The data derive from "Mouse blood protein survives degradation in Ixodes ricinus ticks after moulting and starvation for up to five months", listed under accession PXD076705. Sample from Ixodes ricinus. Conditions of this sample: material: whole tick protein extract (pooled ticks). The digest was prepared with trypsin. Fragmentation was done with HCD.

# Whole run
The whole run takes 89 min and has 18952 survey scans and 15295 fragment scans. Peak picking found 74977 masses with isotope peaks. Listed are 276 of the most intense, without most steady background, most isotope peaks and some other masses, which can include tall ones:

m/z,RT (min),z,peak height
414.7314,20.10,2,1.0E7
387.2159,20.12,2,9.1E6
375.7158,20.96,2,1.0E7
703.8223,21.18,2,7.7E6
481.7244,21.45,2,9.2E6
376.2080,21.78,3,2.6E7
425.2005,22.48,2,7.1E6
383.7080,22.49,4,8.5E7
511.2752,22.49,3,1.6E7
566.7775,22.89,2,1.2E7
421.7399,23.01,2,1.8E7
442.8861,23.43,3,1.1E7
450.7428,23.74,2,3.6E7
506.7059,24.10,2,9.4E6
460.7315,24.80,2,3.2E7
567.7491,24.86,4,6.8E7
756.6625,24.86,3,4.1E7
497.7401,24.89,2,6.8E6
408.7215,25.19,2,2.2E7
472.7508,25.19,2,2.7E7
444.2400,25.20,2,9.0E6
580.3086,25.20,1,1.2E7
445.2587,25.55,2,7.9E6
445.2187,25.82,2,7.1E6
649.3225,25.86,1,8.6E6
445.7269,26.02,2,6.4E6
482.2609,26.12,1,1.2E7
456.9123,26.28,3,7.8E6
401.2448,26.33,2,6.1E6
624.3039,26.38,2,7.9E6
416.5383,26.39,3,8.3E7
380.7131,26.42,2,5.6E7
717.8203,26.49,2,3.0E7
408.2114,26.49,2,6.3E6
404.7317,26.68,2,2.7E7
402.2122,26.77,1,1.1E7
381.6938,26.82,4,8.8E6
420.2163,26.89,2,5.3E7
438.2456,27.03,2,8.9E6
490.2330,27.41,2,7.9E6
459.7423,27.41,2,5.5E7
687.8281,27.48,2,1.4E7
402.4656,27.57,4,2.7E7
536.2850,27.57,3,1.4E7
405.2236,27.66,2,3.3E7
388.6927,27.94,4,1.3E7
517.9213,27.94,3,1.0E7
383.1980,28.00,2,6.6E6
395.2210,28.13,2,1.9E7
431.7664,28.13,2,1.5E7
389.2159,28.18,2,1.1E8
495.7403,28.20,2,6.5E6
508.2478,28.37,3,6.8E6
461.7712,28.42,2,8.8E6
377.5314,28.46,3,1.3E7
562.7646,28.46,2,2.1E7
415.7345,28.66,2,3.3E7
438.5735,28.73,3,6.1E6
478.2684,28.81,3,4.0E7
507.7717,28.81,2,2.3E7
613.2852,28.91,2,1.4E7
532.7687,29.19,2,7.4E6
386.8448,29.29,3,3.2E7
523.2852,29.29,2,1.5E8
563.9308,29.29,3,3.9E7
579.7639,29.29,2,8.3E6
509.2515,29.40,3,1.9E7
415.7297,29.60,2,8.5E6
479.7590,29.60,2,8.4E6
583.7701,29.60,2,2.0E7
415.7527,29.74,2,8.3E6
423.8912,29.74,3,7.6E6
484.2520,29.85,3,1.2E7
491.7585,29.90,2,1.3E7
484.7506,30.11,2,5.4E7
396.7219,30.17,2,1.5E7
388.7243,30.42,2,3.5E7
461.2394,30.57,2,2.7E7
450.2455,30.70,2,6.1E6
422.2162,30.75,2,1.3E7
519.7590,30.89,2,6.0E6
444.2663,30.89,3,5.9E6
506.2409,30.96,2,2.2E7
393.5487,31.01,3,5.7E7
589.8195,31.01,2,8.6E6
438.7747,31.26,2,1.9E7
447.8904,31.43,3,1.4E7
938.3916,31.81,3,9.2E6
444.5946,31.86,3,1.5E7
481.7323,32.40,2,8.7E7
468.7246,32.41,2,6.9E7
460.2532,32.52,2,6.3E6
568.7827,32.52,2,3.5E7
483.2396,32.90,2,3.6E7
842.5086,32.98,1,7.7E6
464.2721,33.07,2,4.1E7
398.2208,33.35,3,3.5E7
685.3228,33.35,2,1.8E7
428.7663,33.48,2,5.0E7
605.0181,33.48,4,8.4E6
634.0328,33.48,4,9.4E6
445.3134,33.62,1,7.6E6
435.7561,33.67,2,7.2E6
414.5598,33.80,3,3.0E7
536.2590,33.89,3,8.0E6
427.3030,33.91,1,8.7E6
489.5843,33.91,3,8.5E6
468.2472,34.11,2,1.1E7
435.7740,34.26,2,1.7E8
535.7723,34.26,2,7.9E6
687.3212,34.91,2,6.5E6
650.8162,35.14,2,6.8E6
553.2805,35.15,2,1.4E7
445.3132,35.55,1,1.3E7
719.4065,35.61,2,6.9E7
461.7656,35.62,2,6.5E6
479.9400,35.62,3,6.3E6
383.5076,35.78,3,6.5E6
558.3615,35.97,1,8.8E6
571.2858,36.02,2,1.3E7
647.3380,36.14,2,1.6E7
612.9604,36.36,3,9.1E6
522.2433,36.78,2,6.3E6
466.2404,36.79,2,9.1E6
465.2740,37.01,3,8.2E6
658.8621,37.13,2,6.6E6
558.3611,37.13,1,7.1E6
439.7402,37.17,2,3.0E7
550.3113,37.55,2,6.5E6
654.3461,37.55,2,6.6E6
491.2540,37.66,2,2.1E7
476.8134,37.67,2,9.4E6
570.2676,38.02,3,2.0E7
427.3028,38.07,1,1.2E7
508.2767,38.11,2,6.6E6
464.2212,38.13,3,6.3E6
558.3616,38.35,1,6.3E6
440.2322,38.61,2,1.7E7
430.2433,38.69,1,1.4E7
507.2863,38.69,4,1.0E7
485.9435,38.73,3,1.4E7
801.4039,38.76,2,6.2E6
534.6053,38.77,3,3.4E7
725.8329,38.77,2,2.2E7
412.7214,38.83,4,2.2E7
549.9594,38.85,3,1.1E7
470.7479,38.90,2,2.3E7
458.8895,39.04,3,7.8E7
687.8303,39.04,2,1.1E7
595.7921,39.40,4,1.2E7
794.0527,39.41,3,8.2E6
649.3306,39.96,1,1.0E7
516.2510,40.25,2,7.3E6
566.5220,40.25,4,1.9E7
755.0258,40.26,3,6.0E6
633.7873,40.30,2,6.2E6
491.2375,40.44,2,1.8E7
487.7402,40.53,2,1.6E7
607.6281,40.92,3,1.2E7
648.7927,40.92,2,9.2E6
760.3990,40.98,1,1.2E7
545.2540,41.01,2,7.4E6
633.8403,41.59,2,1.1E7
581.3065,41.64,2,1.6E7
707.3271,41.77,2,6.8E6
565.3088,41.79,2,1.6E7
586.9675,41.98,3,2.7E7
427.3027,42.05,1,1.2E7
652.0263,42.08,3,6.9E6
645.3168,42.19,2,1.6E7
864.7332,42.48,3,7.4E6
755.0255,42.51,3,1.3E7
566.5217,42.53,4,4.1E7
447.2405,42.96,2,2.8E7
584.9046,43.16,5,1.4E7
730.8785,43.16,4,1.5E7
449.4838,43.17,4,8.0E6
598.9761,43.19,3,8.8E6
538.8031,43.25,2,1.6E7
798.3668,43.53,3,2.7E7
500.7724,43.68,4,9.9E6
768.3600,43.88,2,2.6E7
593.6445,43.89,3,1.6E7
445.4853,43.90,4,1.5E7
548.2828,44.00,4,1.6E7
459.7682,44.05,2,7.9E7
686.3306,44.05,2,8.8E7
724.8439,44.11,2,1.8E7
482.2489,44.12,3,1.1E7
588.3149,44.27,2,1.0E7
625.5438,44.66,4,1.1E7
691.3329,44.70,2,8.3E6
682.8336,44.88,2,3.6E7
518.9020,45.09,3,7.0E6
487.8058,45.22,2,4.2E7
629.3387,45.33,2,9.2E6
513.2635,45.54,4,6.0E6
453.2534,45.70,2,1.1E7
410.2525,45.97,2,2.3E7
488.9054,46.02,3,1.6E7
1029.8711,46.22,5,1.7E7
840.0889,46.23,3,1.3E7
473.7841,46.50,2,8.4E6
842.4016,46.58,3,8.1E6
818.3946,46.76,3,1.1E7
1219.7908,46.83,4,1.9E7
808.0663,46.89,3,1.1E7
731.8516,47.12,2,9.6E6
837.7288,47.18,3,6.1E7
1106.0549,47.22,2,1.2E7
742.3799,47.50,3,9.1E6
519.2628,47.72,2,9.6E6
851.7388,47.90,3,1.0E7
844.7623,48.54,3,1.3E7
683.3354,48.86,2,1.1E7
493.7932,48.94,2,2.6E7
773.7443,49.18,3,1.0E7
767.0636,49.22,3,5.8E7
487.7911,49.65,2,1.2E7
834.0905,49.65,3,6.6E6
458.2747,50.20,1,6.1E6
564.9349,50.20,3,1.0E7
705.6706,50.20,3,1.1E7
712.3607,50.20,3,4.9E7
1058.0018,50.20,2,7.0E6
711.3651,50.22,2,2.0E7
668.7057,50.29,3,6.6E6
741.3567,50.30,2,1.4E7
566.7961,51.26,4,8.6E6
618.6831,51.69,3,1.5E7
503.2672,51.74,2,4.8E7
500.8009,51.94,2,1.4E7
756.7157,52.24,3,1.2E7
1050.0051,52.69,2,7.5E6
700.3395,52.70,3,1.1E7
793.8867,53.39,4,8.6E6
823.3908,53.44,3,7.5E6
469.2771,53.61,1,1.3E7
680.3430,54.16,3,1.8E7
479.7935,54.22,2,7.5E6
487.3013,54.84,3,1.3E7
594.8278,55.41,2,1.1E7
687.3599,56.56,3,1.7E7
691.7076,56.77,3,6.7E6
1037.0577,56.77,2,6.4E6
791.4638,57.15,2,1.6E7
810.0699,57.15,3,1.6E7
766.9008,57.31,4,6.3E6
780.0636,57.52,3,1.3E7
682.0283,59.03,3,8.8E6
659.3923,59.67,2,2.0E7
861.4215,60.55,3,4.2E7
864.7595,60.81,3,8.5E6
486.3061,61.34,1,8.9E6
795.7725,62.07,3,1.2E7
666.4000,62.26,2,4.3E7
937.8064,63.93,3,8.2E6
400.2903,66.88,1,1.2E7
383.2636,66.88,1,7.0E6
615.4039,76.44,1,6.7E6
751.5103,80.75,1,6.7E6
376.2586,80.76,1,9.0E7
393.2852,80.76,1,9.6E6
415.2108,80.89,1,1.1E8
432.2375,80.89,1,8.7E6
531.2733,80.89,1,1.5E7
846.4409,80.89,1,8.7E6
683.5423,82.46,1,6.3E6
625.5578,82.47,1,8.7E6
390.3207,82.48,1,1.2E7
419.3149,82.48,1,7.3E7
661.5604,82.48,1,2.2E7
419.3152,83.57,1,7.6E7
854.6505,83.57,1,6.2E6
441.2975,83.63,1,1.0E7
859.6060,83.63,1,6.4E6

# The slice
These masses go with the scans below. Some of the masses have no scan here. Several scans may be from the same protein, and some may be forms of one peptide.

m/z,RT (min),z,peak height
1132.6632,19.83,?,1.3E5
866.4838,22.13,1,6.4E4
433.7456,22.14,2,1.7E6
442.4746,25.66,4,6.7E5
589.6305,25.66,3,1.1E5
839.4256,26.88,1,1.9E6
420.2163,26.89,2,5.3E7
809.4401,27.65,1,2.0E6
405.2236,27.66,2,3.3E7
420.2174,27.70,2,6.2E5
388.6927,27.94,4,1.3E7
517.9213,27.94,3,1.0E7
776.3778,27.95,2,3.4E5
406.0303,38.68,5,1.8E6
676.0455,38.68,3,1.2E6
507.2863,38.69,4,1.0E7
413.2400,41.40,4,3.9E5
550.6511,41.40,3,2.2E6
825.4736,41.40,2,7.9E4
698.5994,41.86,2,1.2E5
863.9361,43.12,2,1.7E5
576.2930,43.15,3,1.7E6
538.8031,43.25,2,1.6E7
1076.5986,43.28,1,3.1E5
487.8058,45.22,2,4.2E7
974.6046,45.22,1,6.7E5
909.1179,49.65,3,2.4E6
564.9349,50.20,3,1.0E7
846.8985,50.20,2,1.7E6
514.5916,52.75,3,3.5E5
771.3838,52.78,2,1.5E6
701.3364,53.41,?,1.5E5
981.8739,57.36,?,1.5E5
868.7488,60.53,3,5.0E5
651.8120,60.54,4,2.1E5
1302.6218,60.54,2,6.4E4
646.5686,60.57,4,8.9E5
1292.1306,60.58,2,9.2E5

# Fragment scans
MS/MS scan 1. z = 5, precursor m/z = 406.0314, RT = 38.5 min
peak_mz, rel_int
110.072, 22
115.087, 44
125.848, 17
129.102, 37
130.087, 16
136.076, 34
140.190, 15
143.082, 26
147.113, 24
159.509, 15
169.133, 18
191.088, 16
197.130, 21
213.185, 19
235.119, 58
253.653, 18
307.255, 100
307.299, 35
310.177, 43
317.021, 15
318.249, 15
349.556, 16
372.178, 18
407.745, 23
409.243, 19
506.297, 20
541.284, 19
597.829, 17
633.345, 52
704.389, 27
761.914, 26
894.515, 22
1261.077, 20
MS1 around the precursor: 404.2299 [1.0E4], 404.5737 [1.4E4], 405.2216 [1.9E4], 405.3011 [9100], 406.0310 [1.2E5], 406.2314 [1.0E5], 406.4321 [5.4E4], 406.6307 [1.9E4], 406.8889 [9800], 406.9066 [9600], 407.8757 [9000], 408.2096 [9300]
Putative peptide: AAPHHPELVRDIALPVYK, probability 90%
Source protein: Putative vitellogenin-2 (V5GJN1)
Peak annotations: a2 (115.087); y2 (310.177); y1-H2O (129.102); imm. Y (136.076); b2 (143.082); y1 (147.113); imm. H (110.072); y4 (506.297); y3 (409.243); y4++ (253.653); int. PHH (372.178); y1-NH3 (130.087)

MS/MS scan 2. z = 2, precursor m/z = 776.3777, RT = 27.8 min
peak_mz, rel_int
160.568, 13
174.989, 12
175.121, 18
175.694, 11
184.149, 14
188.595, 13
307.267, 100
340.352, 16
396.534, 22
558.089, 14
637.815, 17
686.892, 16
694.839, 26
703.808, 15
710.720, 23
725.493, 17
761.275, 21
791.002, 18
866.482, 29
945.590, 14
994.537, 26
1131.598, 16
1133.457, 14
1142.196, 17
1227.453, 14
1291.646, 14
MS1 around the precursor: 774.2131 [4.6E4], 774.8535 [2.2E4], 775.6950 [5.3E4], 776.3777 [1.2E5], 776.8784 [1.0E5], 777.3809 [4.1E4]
Putative peptide: YPC[Carbamidomethyl]HQELAQHLR, probability 99%
Source protein: Putative vitellogenin-2 (V5GJN1)
Peak annotations: y7 (866.482); y11++ (694.839); y8 (994.537); y1 (175.121); y10-NH3++ (637.815); y9 (1131.598); y10 (1291.646)

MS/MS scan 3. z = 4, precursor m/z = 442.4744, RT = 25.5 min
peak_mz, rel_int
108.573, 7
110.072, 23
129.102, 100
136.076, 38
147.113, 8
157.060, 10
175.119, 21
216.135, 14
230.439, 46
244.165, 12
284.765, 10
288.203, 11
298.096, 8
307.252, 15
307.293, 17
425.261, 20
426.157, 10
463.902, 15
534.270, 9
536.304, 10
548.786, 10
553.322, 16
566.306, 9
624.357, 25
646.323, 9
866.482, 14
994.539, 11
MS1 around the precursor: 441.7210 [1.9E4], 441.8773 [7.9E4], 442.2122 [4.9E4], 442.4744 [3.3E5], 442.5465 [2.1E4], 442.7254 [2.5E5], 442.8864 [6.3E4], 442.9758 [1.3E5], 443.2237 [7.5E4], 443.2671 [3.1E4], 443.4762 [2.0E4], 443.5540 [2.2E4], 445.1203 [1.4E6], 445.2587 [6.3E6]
Compared with scan 2, the neutral mass is about 215.13 Da heavier. The peaks in common include scan 2's y1, y7 and y8.
Putative peptide: SKYPC[Carbamidomethyl]HQELAQHLR, probability 99%
Source protein: Putative vitellogenin-2 (V5GJN1)
Peak annotations: imm. Y (136.076); y5 (624.357); imm. H (110.072); y1 (175.119); y3 (425.261); y4 (553.322); y7 (866.482); b2 (216.135); y2 (288.203); y8 (994.539); y4-NH3 (536.304); int. C[Carbamidomethyl]HQ (426.157); y10++ (646.323); y9++ (566.306); int. C[Carbamidomethyl]H (298.096); b2++ (108.573)

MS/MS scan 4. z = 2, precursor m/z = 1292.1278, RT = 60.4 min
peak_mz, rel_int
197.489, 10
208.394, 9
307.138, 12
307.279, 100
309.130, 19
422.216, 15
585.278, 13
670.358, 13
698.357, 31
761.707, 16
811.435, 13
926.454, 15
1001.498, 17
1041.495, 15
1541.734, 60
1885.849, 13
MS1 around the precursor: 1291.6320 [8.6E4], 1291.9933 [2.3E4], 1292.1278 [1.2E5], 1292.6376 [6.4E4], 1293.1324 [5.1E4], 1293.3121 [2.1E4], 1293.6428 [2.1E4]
Putative peptide: YIGHNIIDDPSDQLASYVTSAFR with an M+1 precursor, probability 60%
Source protein: Putative vitellogenin-2 (V5GJN1), if the peptide is right
Peak annotations: y14 (1541.734); b6 (698.357); int. GHN (309.130); y9 (1001.498); b8 (926.454); b9 (1041.495); b7 (811.435); b5 (585.278); b17-NH3 (1885.849); a6 (670.358)

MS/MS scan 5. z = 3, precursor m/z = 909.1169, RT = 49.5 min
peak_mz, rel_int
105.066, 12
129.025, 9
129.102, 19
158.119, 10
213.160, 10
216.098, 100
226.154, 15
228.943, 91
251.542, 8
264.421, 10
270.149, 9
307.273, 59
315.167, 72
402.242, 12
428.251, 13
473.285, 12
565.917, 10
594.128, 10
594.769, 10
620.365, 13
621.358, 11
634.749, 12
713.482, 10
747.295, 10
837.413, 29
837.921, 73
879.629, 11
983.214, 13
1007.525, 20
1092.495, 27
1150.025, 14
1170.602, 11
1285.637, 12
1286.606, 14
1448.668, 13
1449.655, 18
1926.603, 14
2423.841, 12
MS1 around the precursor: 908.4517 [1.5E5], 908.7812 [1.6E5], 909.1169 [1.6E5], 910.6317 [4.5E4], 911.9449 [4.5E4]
Putative peptide: SQVILSSGYDPKYDYGGSSVFAQVR with an M+2 precursor, probability 90%
Source protein: Putative vitellogenin-2 (V5GJN1)
Peak annotations: b2 (216.098); y15++ 13C (837.921); b3 (315.167); y15++ (837.413); y10 (1007.525); b4 (428.251); y13 (1448.668); y12 (1285.637); y4 (473.285); y3 (402.242); y11 (1170.602)

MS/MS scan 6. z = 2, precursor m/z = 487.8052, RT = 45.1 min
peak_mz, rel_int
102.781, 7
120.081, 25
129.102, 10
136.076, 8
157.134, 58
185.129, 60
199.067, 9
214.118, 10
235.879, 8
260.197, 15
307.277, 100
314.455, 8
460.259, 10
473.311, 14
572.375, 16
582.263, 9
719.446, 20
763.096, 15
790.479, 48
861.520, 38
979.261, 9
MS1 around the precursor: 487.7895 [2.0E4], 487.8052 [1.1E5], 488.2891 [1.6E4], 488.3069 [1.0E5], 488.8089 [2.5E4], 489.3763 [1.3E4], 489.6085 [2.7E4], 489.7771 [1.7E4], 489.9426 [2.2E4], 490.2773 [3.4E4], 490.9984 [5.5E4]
Putative peptide: IAAFVNVLK, probability 99%
Source protein: Putative vitellogenin-2 (V5GJN1)
Peak annotations: b2 (185.129); a2 (157.134); y7 (790.479); y8 (861.520); imm. F (120.081); y6 (719.446); y5 (572.375); y2 (260.197); y4 (473.311); int. VN (214.118); int. FVNV (460.259); y1-H2O (129.102)

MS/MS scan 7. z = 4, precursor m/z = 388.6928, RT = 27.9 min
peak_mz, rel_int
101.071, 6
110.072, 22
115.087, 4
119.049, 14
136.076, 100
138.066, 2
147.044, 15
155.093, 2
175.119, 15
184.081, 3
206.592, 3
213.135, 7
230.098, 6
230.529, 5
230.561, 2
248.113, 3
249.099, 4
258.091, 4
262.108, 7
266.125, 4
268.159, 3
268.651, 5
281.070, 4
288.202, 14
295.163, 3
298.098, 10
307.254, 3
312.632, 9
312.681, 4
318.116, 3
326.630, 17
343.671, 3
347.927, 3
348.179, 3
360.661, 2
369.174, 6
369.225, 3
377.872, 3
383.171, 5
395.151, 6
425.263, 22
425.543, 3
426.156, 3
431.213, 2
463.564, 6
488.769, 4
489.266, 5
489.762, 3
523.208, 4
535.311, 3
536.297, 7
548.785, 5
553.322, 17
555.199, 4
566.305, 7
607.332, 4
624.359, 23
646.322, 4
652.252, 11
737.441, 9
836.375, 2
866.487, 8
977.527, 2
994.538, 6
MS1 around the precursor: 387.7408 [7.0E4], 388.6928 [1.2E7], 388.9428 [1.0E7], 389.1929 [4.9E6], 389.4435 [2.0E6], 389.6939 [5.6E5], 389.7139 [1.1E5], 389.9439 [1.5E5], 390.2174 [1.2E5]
Same neutral mass as scan 2, in a different charge state and at about the same time. The peaks in common include scan 2's y1, y7 and y8.
Putative peptide: YPC[Carbamidomethyl]HQELAQHLR, probability 99%
Source protein: Putative vitellogenin-2 (V5GJN1)
Peak annotations: imm. Y (136.076); y5 (624.359); y3 (425.263); imm. H (110.072); y4 (553.322); y1 (175.119); y2 (288.202); int. PC[Carbamidomethyl]HQE (652.252); int. C[Carbamidomethyl]H (298.098); y6 (737.441); y7 (866.487); y3++ (213.135); y4-NH3 (536.297); y9++ (566.305); int. PC[Carbamidomethyl]H (395.151); imm. Q (101.071); int. PC[Carbamidomethyl]-CO (230.098); y8 (994.538); y11+++ (463.564); y4-NH3++ (268.651); y8-NH3++ (489.266); y5-NH3 (607.332); y10++ (646.322); int. HQ (266.125); int. PC[Carbamidomethyl] (258.091); int. C[Carbamidomethyl]HQE (555.199); y5++ (312.681); y8-H2O++ (488.769); int. PC[Carbamidomethyl]HQ (523.208); y11++++ (347.927); int. C[Carbamidomethyl]HQ (426.156); y9+++ (377.872); y6++ (369.225); y11++++ 13C (348.179); y4-H2O (535.311); y8-NH3 (977.527); y10+++ (431.213)

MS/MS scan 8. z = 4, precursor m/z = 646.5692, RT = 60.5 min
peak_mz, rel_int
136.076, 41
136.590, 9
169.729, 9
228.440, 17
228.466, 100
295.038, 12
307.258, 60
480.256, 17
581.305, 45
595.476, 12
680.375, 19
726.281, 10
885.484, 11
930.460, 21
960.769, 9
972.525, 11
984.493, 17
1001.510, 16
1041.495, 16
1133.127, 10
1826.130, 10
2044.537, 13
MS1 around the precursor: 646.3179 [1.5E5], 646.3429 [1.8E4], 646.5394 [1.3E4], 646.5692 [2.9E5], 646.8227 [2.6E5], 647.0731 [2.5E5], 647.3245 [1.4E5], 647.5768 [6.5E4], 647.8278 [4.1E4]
Putative peptide: YIGHNIIDDPSDQLASYVTSAFR with an M+1 precursor, probability 90%
Source protein: Putative vitellogenin-2 (V5GJN1)
Peak annotations: y5 (581.305); imm. Y (136.076); y8 (930.460); y6 (680.375); y4 (480.256); y9-NH3 (984.493); b9 (1041.495); y9 (1001.510)

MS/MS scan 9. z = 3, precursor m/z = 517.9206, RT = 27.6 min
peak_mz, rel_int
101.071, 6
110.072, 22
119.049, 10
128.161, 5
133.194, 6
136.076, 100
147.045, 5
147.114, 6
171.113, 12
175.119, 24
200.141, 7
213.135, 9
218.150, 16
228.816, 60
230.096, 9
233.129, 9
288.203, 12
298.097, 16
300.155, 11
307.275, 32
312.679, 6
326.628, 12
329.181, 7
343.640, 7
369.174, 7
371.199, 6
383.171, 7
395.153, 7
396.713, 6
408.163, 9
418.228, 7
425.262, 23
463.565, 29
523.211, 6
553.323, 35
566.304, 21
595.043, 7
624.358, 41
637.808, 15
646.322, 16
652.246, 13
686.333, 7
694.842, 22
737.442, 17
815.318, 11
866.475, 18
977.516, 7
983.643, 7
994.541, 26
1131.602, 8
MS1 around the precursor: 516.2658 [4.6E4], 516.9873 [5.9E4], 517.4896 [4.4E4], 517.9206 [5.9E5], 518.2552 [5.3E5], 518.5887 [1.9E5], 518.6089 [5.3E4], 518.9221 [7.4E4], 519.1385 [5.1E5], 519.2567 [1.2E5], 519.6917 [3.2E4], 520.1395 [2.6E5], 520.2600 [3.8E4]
The same neutral mass as scan 2, in a different charge state and at about the same time. Shared peaks include that scan's y1, y7, y8, y9 and y11++.
Putative peptide: YPC[Carbamidomethyl]HQELAQHLR, probability 99%
Source protein: Putative vitellogenin-2 (V5GJN1)
Peak annotations: imm. Y (136.076); y5 (624.358); y4 (553.323); y11+++ (463.565); y8 (994.541); y1 (175.119); y3 (425.262); imm. H (110.072); y11++ (694.842); y9++ (566.304); y7 (866.475); y6 (737.442); y10++ (646.322); int. C[Carbamidomethyl]H (298.097); y10-NH3++ (637.808); int. PC[Carbamidomethyl]HQE (652.246); y2 (288.203); b6 (815.318); b6++ (408.163); a2 (233.129); y3++ (213.135); y9 (1131.602); y11-NH3++ (686.333); int. PC[Carbamidomethyl]H (395.153); b5++ (343.640); y8-NH3 (977.516); imm. Q (101.071); y5++ (312.679); int. PC[Carbamidomethyl]HQ (523.211)

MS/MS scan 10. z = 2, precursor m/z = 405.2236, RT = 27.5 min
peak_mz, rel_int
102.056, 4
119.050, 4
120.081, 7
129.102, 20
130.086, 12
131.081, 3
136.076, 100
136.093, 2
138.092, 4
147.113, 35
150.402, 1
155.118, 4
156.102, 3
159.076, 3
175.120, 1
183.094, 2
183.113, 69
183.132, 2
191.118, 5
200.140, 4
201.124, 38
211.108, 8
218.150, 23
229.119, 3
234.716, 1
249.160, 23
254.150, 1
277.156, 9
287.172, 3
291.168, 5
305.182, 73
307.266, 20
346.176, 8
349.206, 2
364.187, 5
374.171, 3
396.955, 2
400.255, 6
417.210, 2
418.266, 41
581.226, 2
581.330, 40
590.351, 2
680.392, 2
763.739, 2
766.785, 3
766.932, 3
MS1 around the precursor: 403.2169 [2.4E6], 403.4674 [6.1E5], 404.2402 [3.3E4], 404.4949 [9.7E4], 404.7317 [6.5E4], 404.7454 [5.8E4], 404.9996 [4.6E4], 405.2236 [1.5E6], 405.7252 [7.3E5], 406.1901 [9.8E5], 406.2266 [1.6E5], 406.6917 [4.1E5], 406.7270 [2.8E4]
Putative peptide: EVYLSAK, probability 99%
Source protein: Putative vitellogenin-2 (V5GJN1)
Peak annotations: imm. Y (136.076); y3 (305.182); y4 (418.266); y5 (581.330); a2 (201.124); y1 (147.113); y2 (218.150); int. YL-CO (249.160); y1-H2O (129.102); y1-NH3 (130.086); int. YL (277.156); b2-H2O (211.108); y4-H2O (400.255); a3 (364.187); y5++ (291.168); y2-H2O (200.140); a1 (102.056); int. SA-CO (131.081); b3-H2O (374.171); y3-H2O (287.172); b2 (229.119); int. SA (159.076); y6 (680.392)

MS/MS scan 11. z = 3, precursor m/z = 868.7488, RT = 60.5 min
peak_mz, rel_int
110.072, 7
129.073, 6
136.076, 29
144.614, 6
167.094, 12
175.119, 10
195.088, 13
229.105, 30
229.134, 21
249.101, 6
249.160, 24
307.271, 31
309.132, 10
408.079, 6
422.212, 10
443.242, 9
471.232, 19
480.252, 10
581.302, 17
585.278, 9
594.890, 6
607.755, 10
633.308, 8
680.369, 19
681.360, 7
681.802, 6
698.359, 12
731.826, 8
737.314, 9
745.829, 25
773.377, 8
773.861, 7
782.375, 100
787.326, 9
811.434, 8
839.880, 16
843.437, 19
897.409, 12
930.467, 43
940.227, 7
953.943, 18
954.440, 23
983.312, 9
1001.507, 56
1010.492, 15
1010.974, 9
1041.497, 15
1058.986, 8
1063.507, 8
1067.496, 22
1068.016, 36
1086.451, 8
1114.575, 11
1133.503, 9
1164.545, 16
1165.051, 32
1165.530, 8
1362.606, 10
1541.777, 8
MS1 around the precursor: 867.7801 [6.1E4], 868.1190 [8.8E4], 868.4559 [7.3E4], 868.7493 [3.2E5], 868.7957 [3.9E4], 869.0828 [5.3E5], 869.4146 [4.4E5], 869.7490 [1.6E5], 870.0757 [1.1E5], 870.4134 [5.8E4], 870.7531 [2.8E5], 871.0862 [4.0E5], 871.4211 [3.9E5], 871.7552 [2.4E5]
Putative peptide: YIGHNIIDDPSDQLASYVTSAFR and a sodium ion in place of a proton (+21.982 Da), position not fixed by the fragments, probability 90%
Source protein: Putative vitellogenin-2 (V5GJN1)
Peak annotations: y14++ (782.375); y9 (1001.507); y8 (930.467); y21++ 13C (1165.051); imm. Y (136.076); b13++ (745.829); a2 (249.160); b17-NH3++ (954.440); y19++ (1067.496); y7 (843.437); y6 (680.369); b4 (471.232); y17++ (953.943); y5 (581.302); y21++ (1164.545); y15++ (839.880); b9 (1041.497); y18++ (1010.492); int. GH (195.088); int. GH-CO (167.094); y16++ (897.409); b6 (698.359); y10 (1114.575); y1 (175.119); int. GHN (309.132); int. IGHN (422.212); b12 (1362.606); y4 (480.252); b5 (585.278); a4 (443.242); b13-NH3++ (737.314); b21-NH3++ (1133.503); y19-NH3++ (1058.986); b7 (811.434); y14-H2O++ (773.377); y14-NH3++ (773.861); imm. H (110.072); b12++ (681.802)

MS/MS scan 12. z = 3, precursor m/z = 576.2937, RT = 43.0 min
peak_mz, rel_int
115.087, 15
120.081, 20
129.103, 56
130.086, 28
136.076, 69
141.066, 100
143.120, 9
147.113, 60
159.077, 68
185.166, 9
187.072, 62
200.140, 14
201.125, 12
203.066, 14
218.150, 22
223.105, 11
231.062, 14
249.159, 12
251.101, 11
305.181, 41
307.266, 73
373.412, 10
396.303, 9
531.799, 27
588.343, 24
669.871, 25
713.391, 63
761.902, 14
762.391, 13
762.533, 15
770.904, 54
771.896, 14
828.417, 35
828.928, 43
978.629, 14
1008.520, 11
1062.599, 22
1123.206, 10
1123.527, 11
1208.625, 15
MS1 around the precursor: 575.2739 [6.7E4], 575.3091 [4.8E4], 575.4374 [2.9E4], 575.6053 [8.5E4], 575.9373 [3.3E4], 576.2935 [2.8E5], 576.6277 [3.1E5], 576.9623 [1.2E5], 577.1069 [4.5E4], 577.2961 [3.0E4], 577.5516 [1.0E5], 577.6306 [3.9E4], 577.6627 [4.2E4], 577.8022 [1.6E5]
Compared with scan 10, the neutral mass is about 917.43 Da heavier. Recurring here: scan 10's y1, y2 and y3.
Putative peptide: ADDSYLPREVYLSAK, probability 99%
Source protein: Putative vitellogenin-2 (V5GJN1)
Peak annotations: imm. Y (136.076); a2 (159.077); y12++ (713.391); b2 (187.072); y1 (147.113); y1-H2O (129.103); y13++ (770.904); y3 (305.181); y14++ (828.417); y1-NH3 (130.086); y9++ (531.799); y11++ (669.871); y10++ (588.343); y2 (218.150); y9 (1062.599); y13-H2O++ (761.902); int. DS (203.066); int. DD (231.062); y2-H2O (200.140); y13-NH3++ (762.391); y2-NH3 (201.125); int. SY-CO (223.105); int. SY (251.101)

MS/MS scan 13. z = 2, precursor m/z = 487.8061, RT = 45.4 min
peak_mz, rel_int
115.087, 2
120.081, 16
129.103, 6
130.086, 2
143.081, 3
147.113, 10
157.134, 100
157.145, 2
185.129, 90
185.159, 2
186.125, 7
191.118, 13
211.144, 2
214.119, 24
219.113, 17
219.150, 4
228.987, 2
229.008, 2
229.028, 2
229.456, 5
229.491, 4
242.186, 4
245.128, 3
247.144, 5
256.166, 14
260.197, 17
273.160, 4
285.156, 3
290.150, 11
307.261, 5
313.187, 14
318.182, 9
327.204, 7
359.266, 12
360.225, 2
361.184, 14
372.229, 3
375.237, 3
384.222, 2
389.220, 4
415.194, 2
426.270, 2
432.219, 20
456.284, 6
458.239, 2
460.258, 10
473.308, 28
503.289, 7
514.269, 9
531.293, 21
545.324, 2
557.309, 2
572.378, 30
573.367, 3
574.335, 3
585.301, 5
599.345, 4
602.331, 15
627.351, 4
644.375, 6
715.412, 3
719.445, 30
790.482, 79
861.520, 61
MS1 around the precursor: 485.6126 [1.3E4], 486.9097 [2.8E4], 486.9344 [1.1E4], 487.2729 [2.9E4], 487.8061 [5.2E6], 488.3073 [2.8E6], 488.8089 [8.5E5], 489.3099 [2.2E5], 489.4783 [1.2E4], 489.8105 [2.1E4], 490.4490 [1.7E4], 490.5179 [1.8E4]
Same precursor as scan 6 and at about the same time. Recurring here: that scan's b2, y2, y4, y5, y6, y7 and y8.
Putative peptide: IAAFVNVLK, probability 99%
Source protein: Putative vitellogenin-2 (V5GJN1)
Peak annotations: a2 (157.134); b2 (185.129); y7 (790.482); y8 (861.520); y6 (719.445); y5 (572.378); y4 (473.308); int. VN (214.119); int. AF (219.113); y2 (260.197); imm. F (120.081); int. FVN (361.184); int. VNV (313.187); b3 (256.166); int. AF-CO (191.118); y3 (359.266); int. AAF (290.150); y1 (147.113); int. FVNV (460.258); int. AFV (318.182); int. VN-CO (186.125); int. NVL (327.204); y1-H2O (129.103); y4-NH3 (456.284); int. FV (247.144); int. FV-CO (219.150); y2-H2O (242.186); int. AAFV (389.220); b7 (715.412); int. AA (143.081); y6++ (360.225); y1-NH3 (130.086); int. AA-CO (115.087); int. VNVL (426.270)

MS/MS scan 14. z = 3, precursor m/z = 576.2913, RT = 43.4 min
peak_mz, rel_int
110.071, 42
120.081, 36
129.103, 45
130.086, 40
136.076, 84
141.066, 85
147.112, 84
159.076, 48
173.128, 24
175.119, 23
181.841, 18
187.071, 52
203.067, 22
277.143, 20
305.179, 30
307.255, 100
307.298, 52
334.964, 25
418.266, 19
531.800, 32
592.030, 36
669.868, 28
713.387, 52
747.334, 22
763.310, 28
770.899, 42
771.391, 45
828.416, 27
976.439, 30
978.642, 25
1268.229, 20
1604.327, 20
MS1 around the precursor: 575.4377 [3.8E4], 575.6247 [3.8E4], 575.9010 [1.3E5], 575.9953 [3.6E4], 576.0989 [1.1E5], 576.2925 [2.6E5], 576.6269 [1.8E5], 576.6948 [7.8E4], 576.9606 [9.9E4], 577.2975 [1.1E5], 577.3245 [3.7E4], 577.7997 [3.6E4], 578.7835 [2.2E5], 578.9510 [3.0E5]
The same precursor as scan 12 and at about the same time. The peaks in common include scan 12's b2, y1, y3, y9++, y11++, y12++, y13++ and y14++.
Putative peptide: ADDSYLPREVYLSAK, probability 99%
Source protein: Putative vitellogenin-2 (V5GJN1)
Peak annotations: y1 (147.112); imm. Y (136.076); b2 (187.071); y12++ (713.387); a2 (159.076); y1-H2O (129.103); y13++ (770.899); y1-NH3 (130.086); y9++ (531.800); y3 (305.179); y11++ (669.868); y14++ (828.416); int. DS (203.067); y4 (418.266)

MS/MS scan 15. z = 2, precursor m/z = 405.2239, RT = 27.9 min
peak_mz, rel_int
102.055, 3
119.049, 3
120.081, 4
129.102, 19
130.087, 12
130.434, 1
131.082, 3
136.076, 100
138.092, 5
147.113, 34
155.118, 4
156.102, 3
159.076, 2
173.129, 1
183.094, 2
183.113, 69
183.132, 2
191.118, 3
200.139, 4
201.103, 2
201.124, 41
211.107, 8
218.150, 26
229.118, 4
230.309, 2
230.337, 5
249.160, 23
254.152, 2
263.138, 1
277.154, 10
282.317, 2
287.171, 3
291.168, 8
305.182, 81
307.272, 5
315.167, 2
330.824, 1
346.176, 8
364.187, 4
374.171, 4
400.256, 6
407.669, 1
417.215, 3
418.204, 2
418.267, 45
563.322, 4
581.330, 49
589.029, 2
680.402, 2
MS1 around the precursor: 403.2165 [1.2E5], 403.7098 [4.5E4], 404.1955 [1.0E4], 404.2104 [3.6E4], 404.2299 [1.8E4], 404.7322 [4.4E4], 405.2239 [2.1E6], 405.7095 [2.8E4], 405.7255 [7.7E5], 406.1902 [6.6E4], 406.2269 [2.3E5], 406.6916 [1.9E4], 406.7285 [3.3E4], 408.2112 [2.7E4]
The same precursor as scan 10 and at about the same time. Recurring here: that scan's b2, y1, y2, y3, y4, y5, y5++ and y6.
Putative peptide: EVYLSAK, probability 99%
Source protein: Putative vitellogenin-2 (V5GJN1)
Peak annotations: imm. Y (136.076); y3 (305.182); y5 (581.330); y4 (418.267); a2 (201.124); y1 (147.113); y2 (218.150); int. YL-CO (249.160); y1-H2O (129.102); y1-NH3 (130.087); int. YL (277.154); y5++ (291.168); b2-H2O (211.107); y4-H2O (400.256); a3 (364.187); b2 (229.118); b3-H2O (374.171); y5-H2O (563.322); y2-H2O (200.139); y3-H2O (287.171); int. SA-CO (131.082); a1 (102.055); int. SA (159.076); y6 (680.402); int. VY (263.138)

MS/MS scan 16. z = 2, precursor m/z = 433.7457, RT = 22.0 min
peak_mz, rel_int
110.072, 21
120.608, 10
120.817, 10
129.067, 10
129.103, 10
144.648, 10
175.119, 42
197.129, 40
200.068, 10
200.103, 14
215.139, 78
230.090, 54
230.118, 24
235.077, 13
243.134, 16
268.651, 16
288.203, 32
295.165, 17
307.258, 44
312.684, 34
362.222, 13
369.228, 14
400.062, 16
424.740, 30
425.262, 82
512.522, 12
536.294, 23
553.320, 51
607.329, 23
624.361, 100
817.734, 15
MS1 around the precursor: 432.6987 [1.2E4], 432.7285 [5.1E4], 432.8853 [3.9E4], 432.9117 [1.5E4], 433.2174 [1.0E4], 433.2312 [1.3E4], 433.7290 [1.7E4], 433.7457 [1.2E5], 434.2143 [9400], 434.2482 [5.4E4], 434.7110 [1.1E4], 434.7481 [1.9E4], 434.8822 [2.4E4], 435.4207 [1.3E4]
Against scan 9, the neutral mass is about 685.26 Da lighter. The peaks in common include that scan's y1, y2, y3, y4, y5 and y5++.
Putative peptide: ELAQHLR, probability 98%
Source protein: Putative vitellogenin-2 (V5GJN1)
Peak annotations: y5 (624.361); y3 (425.262); a2 (215.139); y4 (553.320); y1 (175.119); y5++ (312.684); y2 (288.203); precursor-H2O++ (424.740); y4-NH3 (536.294); y5-NH3 (607.329); imm. H (110.072); y4-NH3++ (268.651); b2 (243.134); y6++ (369.228); int. AQ (200.103)

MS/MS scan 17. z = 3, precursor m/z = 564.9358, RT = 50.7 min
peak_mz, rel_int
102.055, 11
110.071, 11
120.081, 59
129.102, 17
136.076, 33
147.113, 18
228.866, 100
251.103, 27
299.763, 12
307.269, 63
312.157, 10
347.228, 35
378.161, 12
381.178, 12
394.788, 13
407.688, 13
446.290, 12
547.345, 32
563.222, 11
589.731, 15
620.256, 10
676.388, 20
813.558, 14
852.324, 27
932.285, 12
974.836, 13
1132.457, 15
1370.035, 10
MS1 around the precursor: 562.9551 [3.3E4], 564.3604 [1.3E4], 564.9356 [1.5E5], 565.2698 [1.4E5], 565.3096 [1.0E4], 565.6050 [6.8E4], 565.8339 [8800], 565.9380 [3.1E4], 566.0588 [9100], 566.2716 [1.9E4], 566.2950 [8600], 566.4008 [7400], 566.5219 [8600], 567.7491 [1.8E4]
Putative peptide: DYFHGYSFETVSLK, probability 99%
Source protein: Putative vitellogenin-2 (V5GJN1)
Peak annotations: imm. F (120.081); y3 (347.228); imm. Y (136.076); y5 (547.345); b7-H2O (852.324); a2 (251.103); y6 (676.388); y1 (147.113); y1-H2O (129.102); imm. H (110.071); imm. E (102.055); b4 (563.222)

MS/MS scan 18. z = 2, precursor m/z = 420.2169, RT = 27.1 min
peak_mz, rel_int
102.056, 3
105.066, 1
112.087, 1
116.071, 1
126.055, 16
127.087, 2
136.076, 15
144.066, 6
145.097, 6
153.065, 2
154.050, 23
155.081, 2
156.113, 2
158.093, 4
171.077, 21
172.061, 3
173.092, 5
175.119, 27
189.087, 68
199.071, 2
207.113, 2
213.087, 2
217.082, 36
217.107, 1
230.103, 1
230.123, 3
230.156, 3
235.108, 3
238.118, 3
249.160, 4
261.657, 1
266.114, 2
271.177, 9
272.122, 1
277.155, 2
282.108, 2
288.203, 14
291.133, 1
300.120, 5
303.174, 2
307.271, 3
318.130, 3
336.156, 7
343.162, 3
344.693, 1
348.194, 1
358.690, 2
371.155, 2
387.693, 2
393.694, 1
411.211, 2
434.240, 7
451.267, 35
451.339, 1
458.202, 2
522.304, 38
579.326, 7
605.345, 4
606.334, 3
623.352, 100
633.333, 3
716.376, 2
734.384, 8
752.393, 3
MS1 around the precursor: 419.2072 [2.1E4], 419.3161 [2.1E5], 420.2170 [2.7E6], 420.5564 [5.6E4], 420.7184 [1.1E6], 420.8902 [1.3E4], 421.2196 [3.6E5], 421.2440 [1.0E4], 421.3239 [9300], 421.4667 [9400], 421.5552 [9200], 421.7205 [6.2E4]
Putative peptide: SETAYLR, probability 99%
Source protein: Putative vitellogenin-2 (V5GJN1)
Peak annotations: y5 (623.352); a2 (189.087); y4 (522.304); b2 (217.082); y3 (451.267); y1 (175.119); imm. Y (136.076); y2 (288.203); y2-NH3 (271.177); y6-H2O (734.384); y3-NH3 (434.240); int. TAY (336.156); int. TA-CO (145.097); b3-H2O (300.120); int. TA (173.092); int. YL-CO (249.160); y5-H2O (605.345); y1-NH3 (158.093); imm. E (102.056); b3 (318.130); int. AY (235.108); y6 (752.393); int. YL (277.155); int. TA-H2O (155.081); b2-H2O (199.071); y5-H2O++ (303.174); int. AY-CO (207.113); precursor-H2O++ (411.211); b4-H2O (371.155); imm. R-NH3 (112.087); y4++ (261.657); int. AYL (348.194)

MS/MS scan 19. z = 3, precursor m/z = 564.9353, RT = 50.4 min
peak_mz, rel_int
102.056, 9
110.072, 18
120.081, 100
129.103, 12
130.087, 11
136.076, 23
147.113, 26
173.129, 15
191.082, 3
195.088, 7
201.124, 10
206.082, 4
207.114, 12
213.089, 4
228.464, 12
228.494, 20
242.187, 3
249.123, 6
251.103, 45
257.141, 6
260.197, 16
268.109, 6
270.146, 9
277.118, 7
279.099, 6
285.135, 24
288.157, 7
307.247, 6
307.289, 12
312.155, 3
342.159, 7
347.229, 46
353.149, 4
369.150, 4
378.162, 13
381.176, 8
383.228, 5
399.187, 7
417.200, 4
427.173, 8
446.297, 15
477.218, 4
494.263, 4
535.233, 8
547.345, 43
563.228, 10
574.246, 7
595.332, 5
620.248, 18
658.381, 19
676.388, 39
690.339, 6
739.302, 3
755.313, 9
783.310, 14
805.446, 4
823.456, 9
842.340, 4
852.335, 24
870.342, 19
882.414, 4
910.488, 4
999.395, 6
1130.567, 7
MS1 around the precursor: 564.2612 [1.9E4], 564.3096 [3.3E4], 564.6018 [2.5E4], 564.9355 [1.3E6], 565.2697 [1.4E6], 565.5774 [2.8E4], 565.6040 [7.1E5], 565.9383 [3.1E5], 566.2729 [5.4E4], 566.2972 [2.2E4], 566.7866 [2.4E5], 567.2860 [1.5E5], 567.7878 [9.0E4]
Same precursor as scan 17 and at about the same time. Recurring here: scan 17's b4, y1, y3, y5 and y6.
Putative peptide: DYFHGYSFETVSLK, probability 99%
Source protein: Putative vitellogenin-2 (V5GJN1)
Peak annotations: imm. F (120.081); y3 (347.229); a2 (251.103); y5 (547.345); y6 (676.388); y1 (147.113); b7-H2O (852.335); int. FH (285.135); imm. Y (136.076); b7 (870.342); y6-H2O (658.381); imm. H (110.072); b5 (620.248); y2 (260.197); y4 (446.297); int. TV-CO (173.129); b6 (783.310); y1-H2O (129.103); y1-NH3 (130.087); b4 (563.228); int. TV (201.124); imm. E (102.056); y7 (823.456); int. TVS-H2O (270.146); a6 (755.313); a4 (535.233); int. TVS (288.157); y10 (1130.567); int. HG (195.088); int. FE (277.118); b2 (279.099); b8-H2O (999.395); int. FE-CO (249.123); int. FH-CO (257.141); y8 (910.488); int. ETVS (417.200); y7-H2O (805.446); y2-H2O (242.187)

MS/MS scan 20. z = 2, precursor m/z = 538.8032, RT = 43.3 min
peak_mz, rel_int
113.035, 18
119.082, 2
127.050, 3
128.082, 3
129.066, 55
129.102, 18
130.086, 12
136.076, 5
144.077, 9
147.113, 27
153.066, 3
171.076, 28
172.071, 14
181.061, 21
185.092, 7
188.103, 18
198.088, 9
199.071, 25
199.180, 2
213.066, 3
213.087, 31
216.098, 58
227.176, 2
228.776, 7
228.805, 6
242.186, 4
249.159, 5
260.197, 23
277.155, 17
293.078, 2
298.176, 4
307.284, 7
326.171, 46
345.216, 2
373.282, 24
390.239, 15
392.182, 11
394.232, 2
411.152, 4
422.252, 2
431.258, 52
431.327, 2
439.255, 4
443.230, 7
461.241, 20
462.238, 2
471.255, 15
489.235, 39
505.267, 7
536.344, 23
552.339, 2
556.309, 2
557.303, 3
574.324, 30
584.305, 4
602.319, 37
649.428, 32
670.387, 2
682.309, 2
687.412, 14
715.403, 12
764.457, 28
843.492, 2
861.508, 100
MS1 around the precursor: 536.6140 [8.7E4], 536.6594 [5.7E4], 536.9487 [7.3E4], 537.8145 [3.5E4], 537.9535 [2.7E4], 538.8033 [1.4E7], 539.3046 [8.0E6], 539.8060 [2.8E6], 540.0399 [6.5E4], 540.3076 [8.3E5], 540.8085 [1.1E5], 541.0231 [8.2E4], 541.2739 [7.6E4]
Putative peptide: TNPDLYLLK, probability 99%
Source protein: Putative vitellogenin-2 (V5GJN1)
Peak annotations: y7 (861.508); b2 (216.098); y7++ (431.258); int. PDL (326.171); int. PDLY (489.235); int. PDLYL (602.319); y5 (649.428); int. PD (213.087); y6 (764.457); y1 (147.113); b2-NH3 (199.071); y3 (373.282); y2 (260.197); y4 (536.344); a2 (188.103); y1-H2O (129.102); int. LY (277.155); int. LYL (390.239); int. PDLYLL (715.403); y1-NH3 (130.086); int. DLY (392.182); b2-H2O (198.088); int. PD-CO (185.092); int. DLYL (505.267); imm. Y (136.076); int. LY-CO (249.159); y2-H2O (242.186); b4-NH3 (411.152); int. LL (227.176); y7-H2O++ (422.252); y7-H2O (843.492); int. LL-CO (199.180)

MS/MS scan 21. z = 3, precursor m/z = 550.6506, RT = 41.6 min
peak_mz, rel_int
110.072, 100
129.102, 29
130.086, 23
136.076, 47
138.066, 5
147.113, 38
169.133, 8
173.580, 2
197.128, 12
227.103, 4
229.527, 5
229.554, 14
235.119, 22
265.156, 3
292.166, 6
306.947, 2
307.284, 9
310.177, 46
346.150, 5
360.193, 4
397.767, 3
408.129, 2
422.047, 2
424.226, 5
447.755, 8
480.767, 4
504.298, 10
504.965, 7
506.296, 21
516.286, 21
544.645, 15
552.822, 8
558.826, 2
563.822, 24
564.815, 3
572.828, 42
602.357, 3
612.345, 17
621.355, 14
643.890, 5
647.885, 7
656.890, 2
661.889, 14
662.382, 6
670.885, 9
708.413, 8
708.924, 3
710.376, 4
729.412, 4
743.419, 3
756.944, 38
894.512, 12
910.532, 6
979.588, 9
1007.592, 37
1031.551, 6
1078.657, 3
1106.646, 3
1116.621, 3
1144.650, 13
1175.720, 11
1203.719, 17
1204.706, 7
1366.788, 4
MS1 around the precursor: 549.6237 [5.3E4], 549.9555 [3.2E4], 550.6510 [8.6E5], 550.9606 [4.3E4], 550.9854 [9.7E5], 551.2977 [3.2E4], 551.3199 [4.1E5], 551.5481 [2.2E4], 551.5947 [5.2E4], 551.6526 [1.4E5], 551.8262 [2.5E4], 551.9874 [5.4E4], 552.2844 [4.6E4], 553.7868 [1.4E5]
Compared with scan 1, the neutral mass is about 376.19 Da lighter. Recurring here: scan 1's y1, y2 and y4.
Putative peptide: HPELVRDIALPVYK, probability 99%
Source protein: Putative vitellogenin-2 (V5GJN1)
Peak annotations: imm. H (110.072); imm. Y (136.076); y2 (310.177); b10++ (572.828); y1 (147.113); y13++ (756.944); y1-H2O (129.102); b10-H2O++ (563.822); y1-NH3 (130.086); b2 (235.119); y4 (506.296); b9++ (516.286); b11-H2O++ (612.345); precursor-H2O+++ (544.645); b11++ (621.355); b12-H2O++ (661.889); b10 (1144.650); int. PV (197.128); b12++ (670.885); y12++ (708.413); int. PV-CO (169.133); y13+++ (504.965); y2-H2O (292.166); b3-H2O (346.150); y11++ (643.890); b7++ (424.226); b8++ (480.767); int. PVY (360.193); int. PE (227.103); b13-H2O++ (743.419); y5-NH3 (602.357); b3-H2O++ (173.580)

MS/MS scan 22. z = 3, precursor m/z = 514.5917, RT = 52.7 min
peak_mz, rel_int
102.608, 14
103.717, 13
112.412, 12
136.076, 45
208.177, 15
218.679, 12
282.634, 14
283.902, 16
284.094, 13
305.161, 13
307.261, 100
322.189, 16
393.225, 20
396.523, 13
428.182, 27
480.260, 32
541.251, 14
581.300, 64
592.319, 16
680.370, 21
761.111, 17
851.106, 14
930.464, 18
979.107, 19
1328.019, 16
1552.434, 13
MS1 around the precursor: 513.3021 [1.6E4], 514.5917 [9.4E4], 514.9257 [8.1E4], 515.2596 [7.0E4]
Relative to scan 11, the neutral mass is about 1062.47 Da lighter. The peaks in common include that scan's y4, y5, y6 and y8.
Putative peptide: PSDQLASYVTSAFR, probability 99%
Source protein: Putative vitellogenin-2 (V5GJN1)
Peak annotations: y5 (581.300); imm. Y (136.076); y4 (480.260); b4 (428.182); y6 (680.370); y3 (393.225); y8 (930.464); y2 (322.189); y2-NH3 (305.161)

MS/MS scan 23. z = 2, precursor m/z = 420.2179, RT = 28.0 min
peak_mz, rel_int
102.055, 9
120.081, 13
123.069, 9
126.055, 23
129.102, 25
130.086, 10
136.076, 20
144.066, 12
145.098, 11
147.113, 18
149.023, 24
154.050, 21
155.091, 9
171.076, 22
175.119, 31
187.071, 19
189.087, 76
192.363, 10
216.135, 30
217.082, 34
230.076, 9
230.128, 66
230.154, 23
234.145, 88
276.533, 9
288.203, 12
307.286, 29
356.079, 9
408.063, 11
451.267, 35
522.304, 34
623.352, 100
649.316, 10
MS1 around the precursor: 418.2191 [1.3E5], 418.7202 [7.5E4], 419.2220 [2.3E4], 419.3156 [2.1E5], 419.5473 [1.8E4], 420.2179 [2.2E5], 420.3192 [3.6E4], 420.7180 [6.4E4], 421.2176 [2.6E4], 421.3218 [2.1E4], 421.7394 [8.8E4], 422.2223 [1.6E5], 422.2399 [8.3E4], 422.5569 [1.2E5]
Same precursor as scan 18. Shared peaks include scan 18's b2, y1, y2, y3, y4 and y5.
Putative peptide: SETAYLR, probability 99%
Source protein: Putative vitellogenin-2 (V5GJN1)
Peak annotations: y5 (623.352); a2 (189.087); y3 (451.267); b2 (217.082); y4 (522.304); y1 (175.119); imm. Y (136.076); y2 (288.203); imm. E (102.055)

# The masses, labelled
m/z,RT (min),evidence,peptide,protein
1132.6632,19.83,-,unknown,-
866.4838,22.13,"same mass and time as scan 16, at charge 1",ELAQHLR,Putative vitellogenin-2 (V5GJN1)
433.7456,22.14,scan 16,ELAQHLR,Putative vitellogenin-2 (V5GJN1)
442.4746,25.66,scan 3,SKYPC[Carbamidomethyl]HQELAQHLR,Putative vitellogenin-2 (V5GJN1)
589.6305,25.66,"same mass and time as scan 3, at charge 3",SKYPC[Carbamidomethyl]HQELAQHLR,Putative vitellogenin-2 (V5GJN1)
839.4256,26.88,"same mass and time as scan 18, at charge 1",SETAYLR,Putative vitellogenin-2 (V5GJN1)
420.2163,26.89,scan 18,SETAYLR,Putative vitellogenin-2 (V5GJN1)
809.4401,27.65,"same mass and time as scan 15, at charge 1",EVYLSAK,Putative vitellogenin-2 (V5GJN1)
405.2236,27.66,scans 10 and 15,EVYLSAK,Putative vitellogenin-2 (V5GJN1)
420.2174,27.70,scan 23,SETAYLR,Putative vitellogenin-2 (V5GJN1)
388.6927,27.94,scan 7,YPC[Carbamidomethyl]HQELAQHLR,Putative vitellogenin-2 (V5GJN1)
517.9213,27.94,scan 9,YPC[Carbamidomethyl]HQELAQHLR,Putative vitellogenin-2 (V5GJN1)
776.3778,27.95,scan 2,YPC[Carbamidomethyl]HQELAQHLR,Putative vitellogenin-2 (V5GJN1)
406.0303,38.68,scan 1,AAPHHPELVRDIALPVYK,Putative vitellogenin-2 (V5GJN1)
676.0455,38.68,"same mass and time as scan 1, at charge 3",AAPHHPELVRDIALPVYK,Putative vitellogenin-2 (V5GJN1)
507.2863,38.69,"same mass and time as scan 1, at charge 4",AAPHHPELVRDIALPVYK,Putative vitellogenin-2 (V5GJN1)
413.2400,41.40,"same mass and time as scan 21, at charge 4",HPELVRDIALPVYK,Putative vitellogenin-2 (V5GJN1)
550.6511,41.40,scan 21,HPELVRDIALPVYK,Putative vitellogenin-2 (V5GJN1)
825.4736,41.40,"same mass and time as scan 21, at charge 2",HPELVRDIALPVYK,Putative vitellogenin-2 (V5GJN1)
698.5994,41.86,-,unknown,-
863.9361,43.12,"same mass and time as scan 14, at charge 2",ADDSYLPREVYLSAK,Putative vitellogenin-2 (V5GJN1)
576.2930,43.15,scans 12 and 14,ADDSYLPREVYLSAK,Putative vitellogenin-2 (V5GJN1)
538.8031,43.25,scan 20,TNPDLYLLK,Putative vitellogenin-2 (V5GJN1)
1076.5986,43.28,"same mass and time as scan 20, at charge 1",TNPDLYLLK,Putative vitellogenin-2 (V5GJN1)
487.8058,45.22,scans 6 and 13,IAAFVNVLK,Putative vitellogenin-2 (V5GJN1)
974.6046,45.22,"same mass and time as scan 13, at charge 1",IAAFVNVLK,Putative vitellogenin-2 (V5GJN1)
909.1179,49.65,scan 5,SQVILSSGYDPKYDYGGSSVFAQVR with an M+2 precursor,Putative vitellogenin-2 (V5GJN1)
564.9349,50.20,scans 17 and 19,DYFHGYSFETVSLK,Putative vitellogenin-2 (V5GJN1)
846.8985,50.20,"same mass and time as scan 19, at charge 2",DYFHGYSFETVSLK,Putative vitellogenin-2 (V5GJN1)
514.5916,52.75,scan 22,PSDQLASYVTSAFR,Putative vitellogenin-2 (V5GJN1)
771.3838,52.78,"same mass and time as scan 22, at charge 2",PSDQLASYVTSAFR,Putative vitellogenin-2 (V5GJN1)
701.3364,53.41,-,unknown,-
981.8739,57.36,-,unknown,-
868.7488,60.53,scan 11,YIGHNIIDDPSDQLASYVTSAFR with a sodium ion in place of a proton (+21.982 Da) (unlocalised),Putative vitellogenin-2 (V5GJN1)
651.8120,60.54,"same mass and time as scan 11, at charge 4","YIGHNIIDDPSDQLASYVTSAFR, carrying a sodium ion in place of a proton (+21.982 Da) at an undetermined site",Putative vitellogenin-2 (V5GJN1)
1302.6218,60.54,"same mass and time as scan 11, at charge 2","YIGHNIIDDPSDQLASYVTSAFR plus a sodium ion in place of a proton (+21.982 Da), site not determined",Putative vitellogenin-2 (V5GJN1)
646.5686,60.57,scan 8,YIGHNIIDDPSDQLASYVTSAFR with an M+1 precursor,Putative vitellogenin-2 (V5GJN1)
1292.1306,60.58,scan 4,YIGHNIIDDPSDQLASYVTSAFR with an M+1 precursor (uncertain),"Putative vitellogenin-2 (V5GJN1), if the peptide is right"

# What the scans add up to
- Scans 1, 2, 3, 5, 6, 7, 8, 9, 10, 11, 12, 13, 14, 15, 16, 17, 18, 19, 20, 21, 22 and 23: 14 peptides of Putative vitellogenin-2 (V5GJN1). These scans cover residues 552-569, 572-619, 624-637 and 658-711 of its 1537 residues. Scan 4 may belong here too.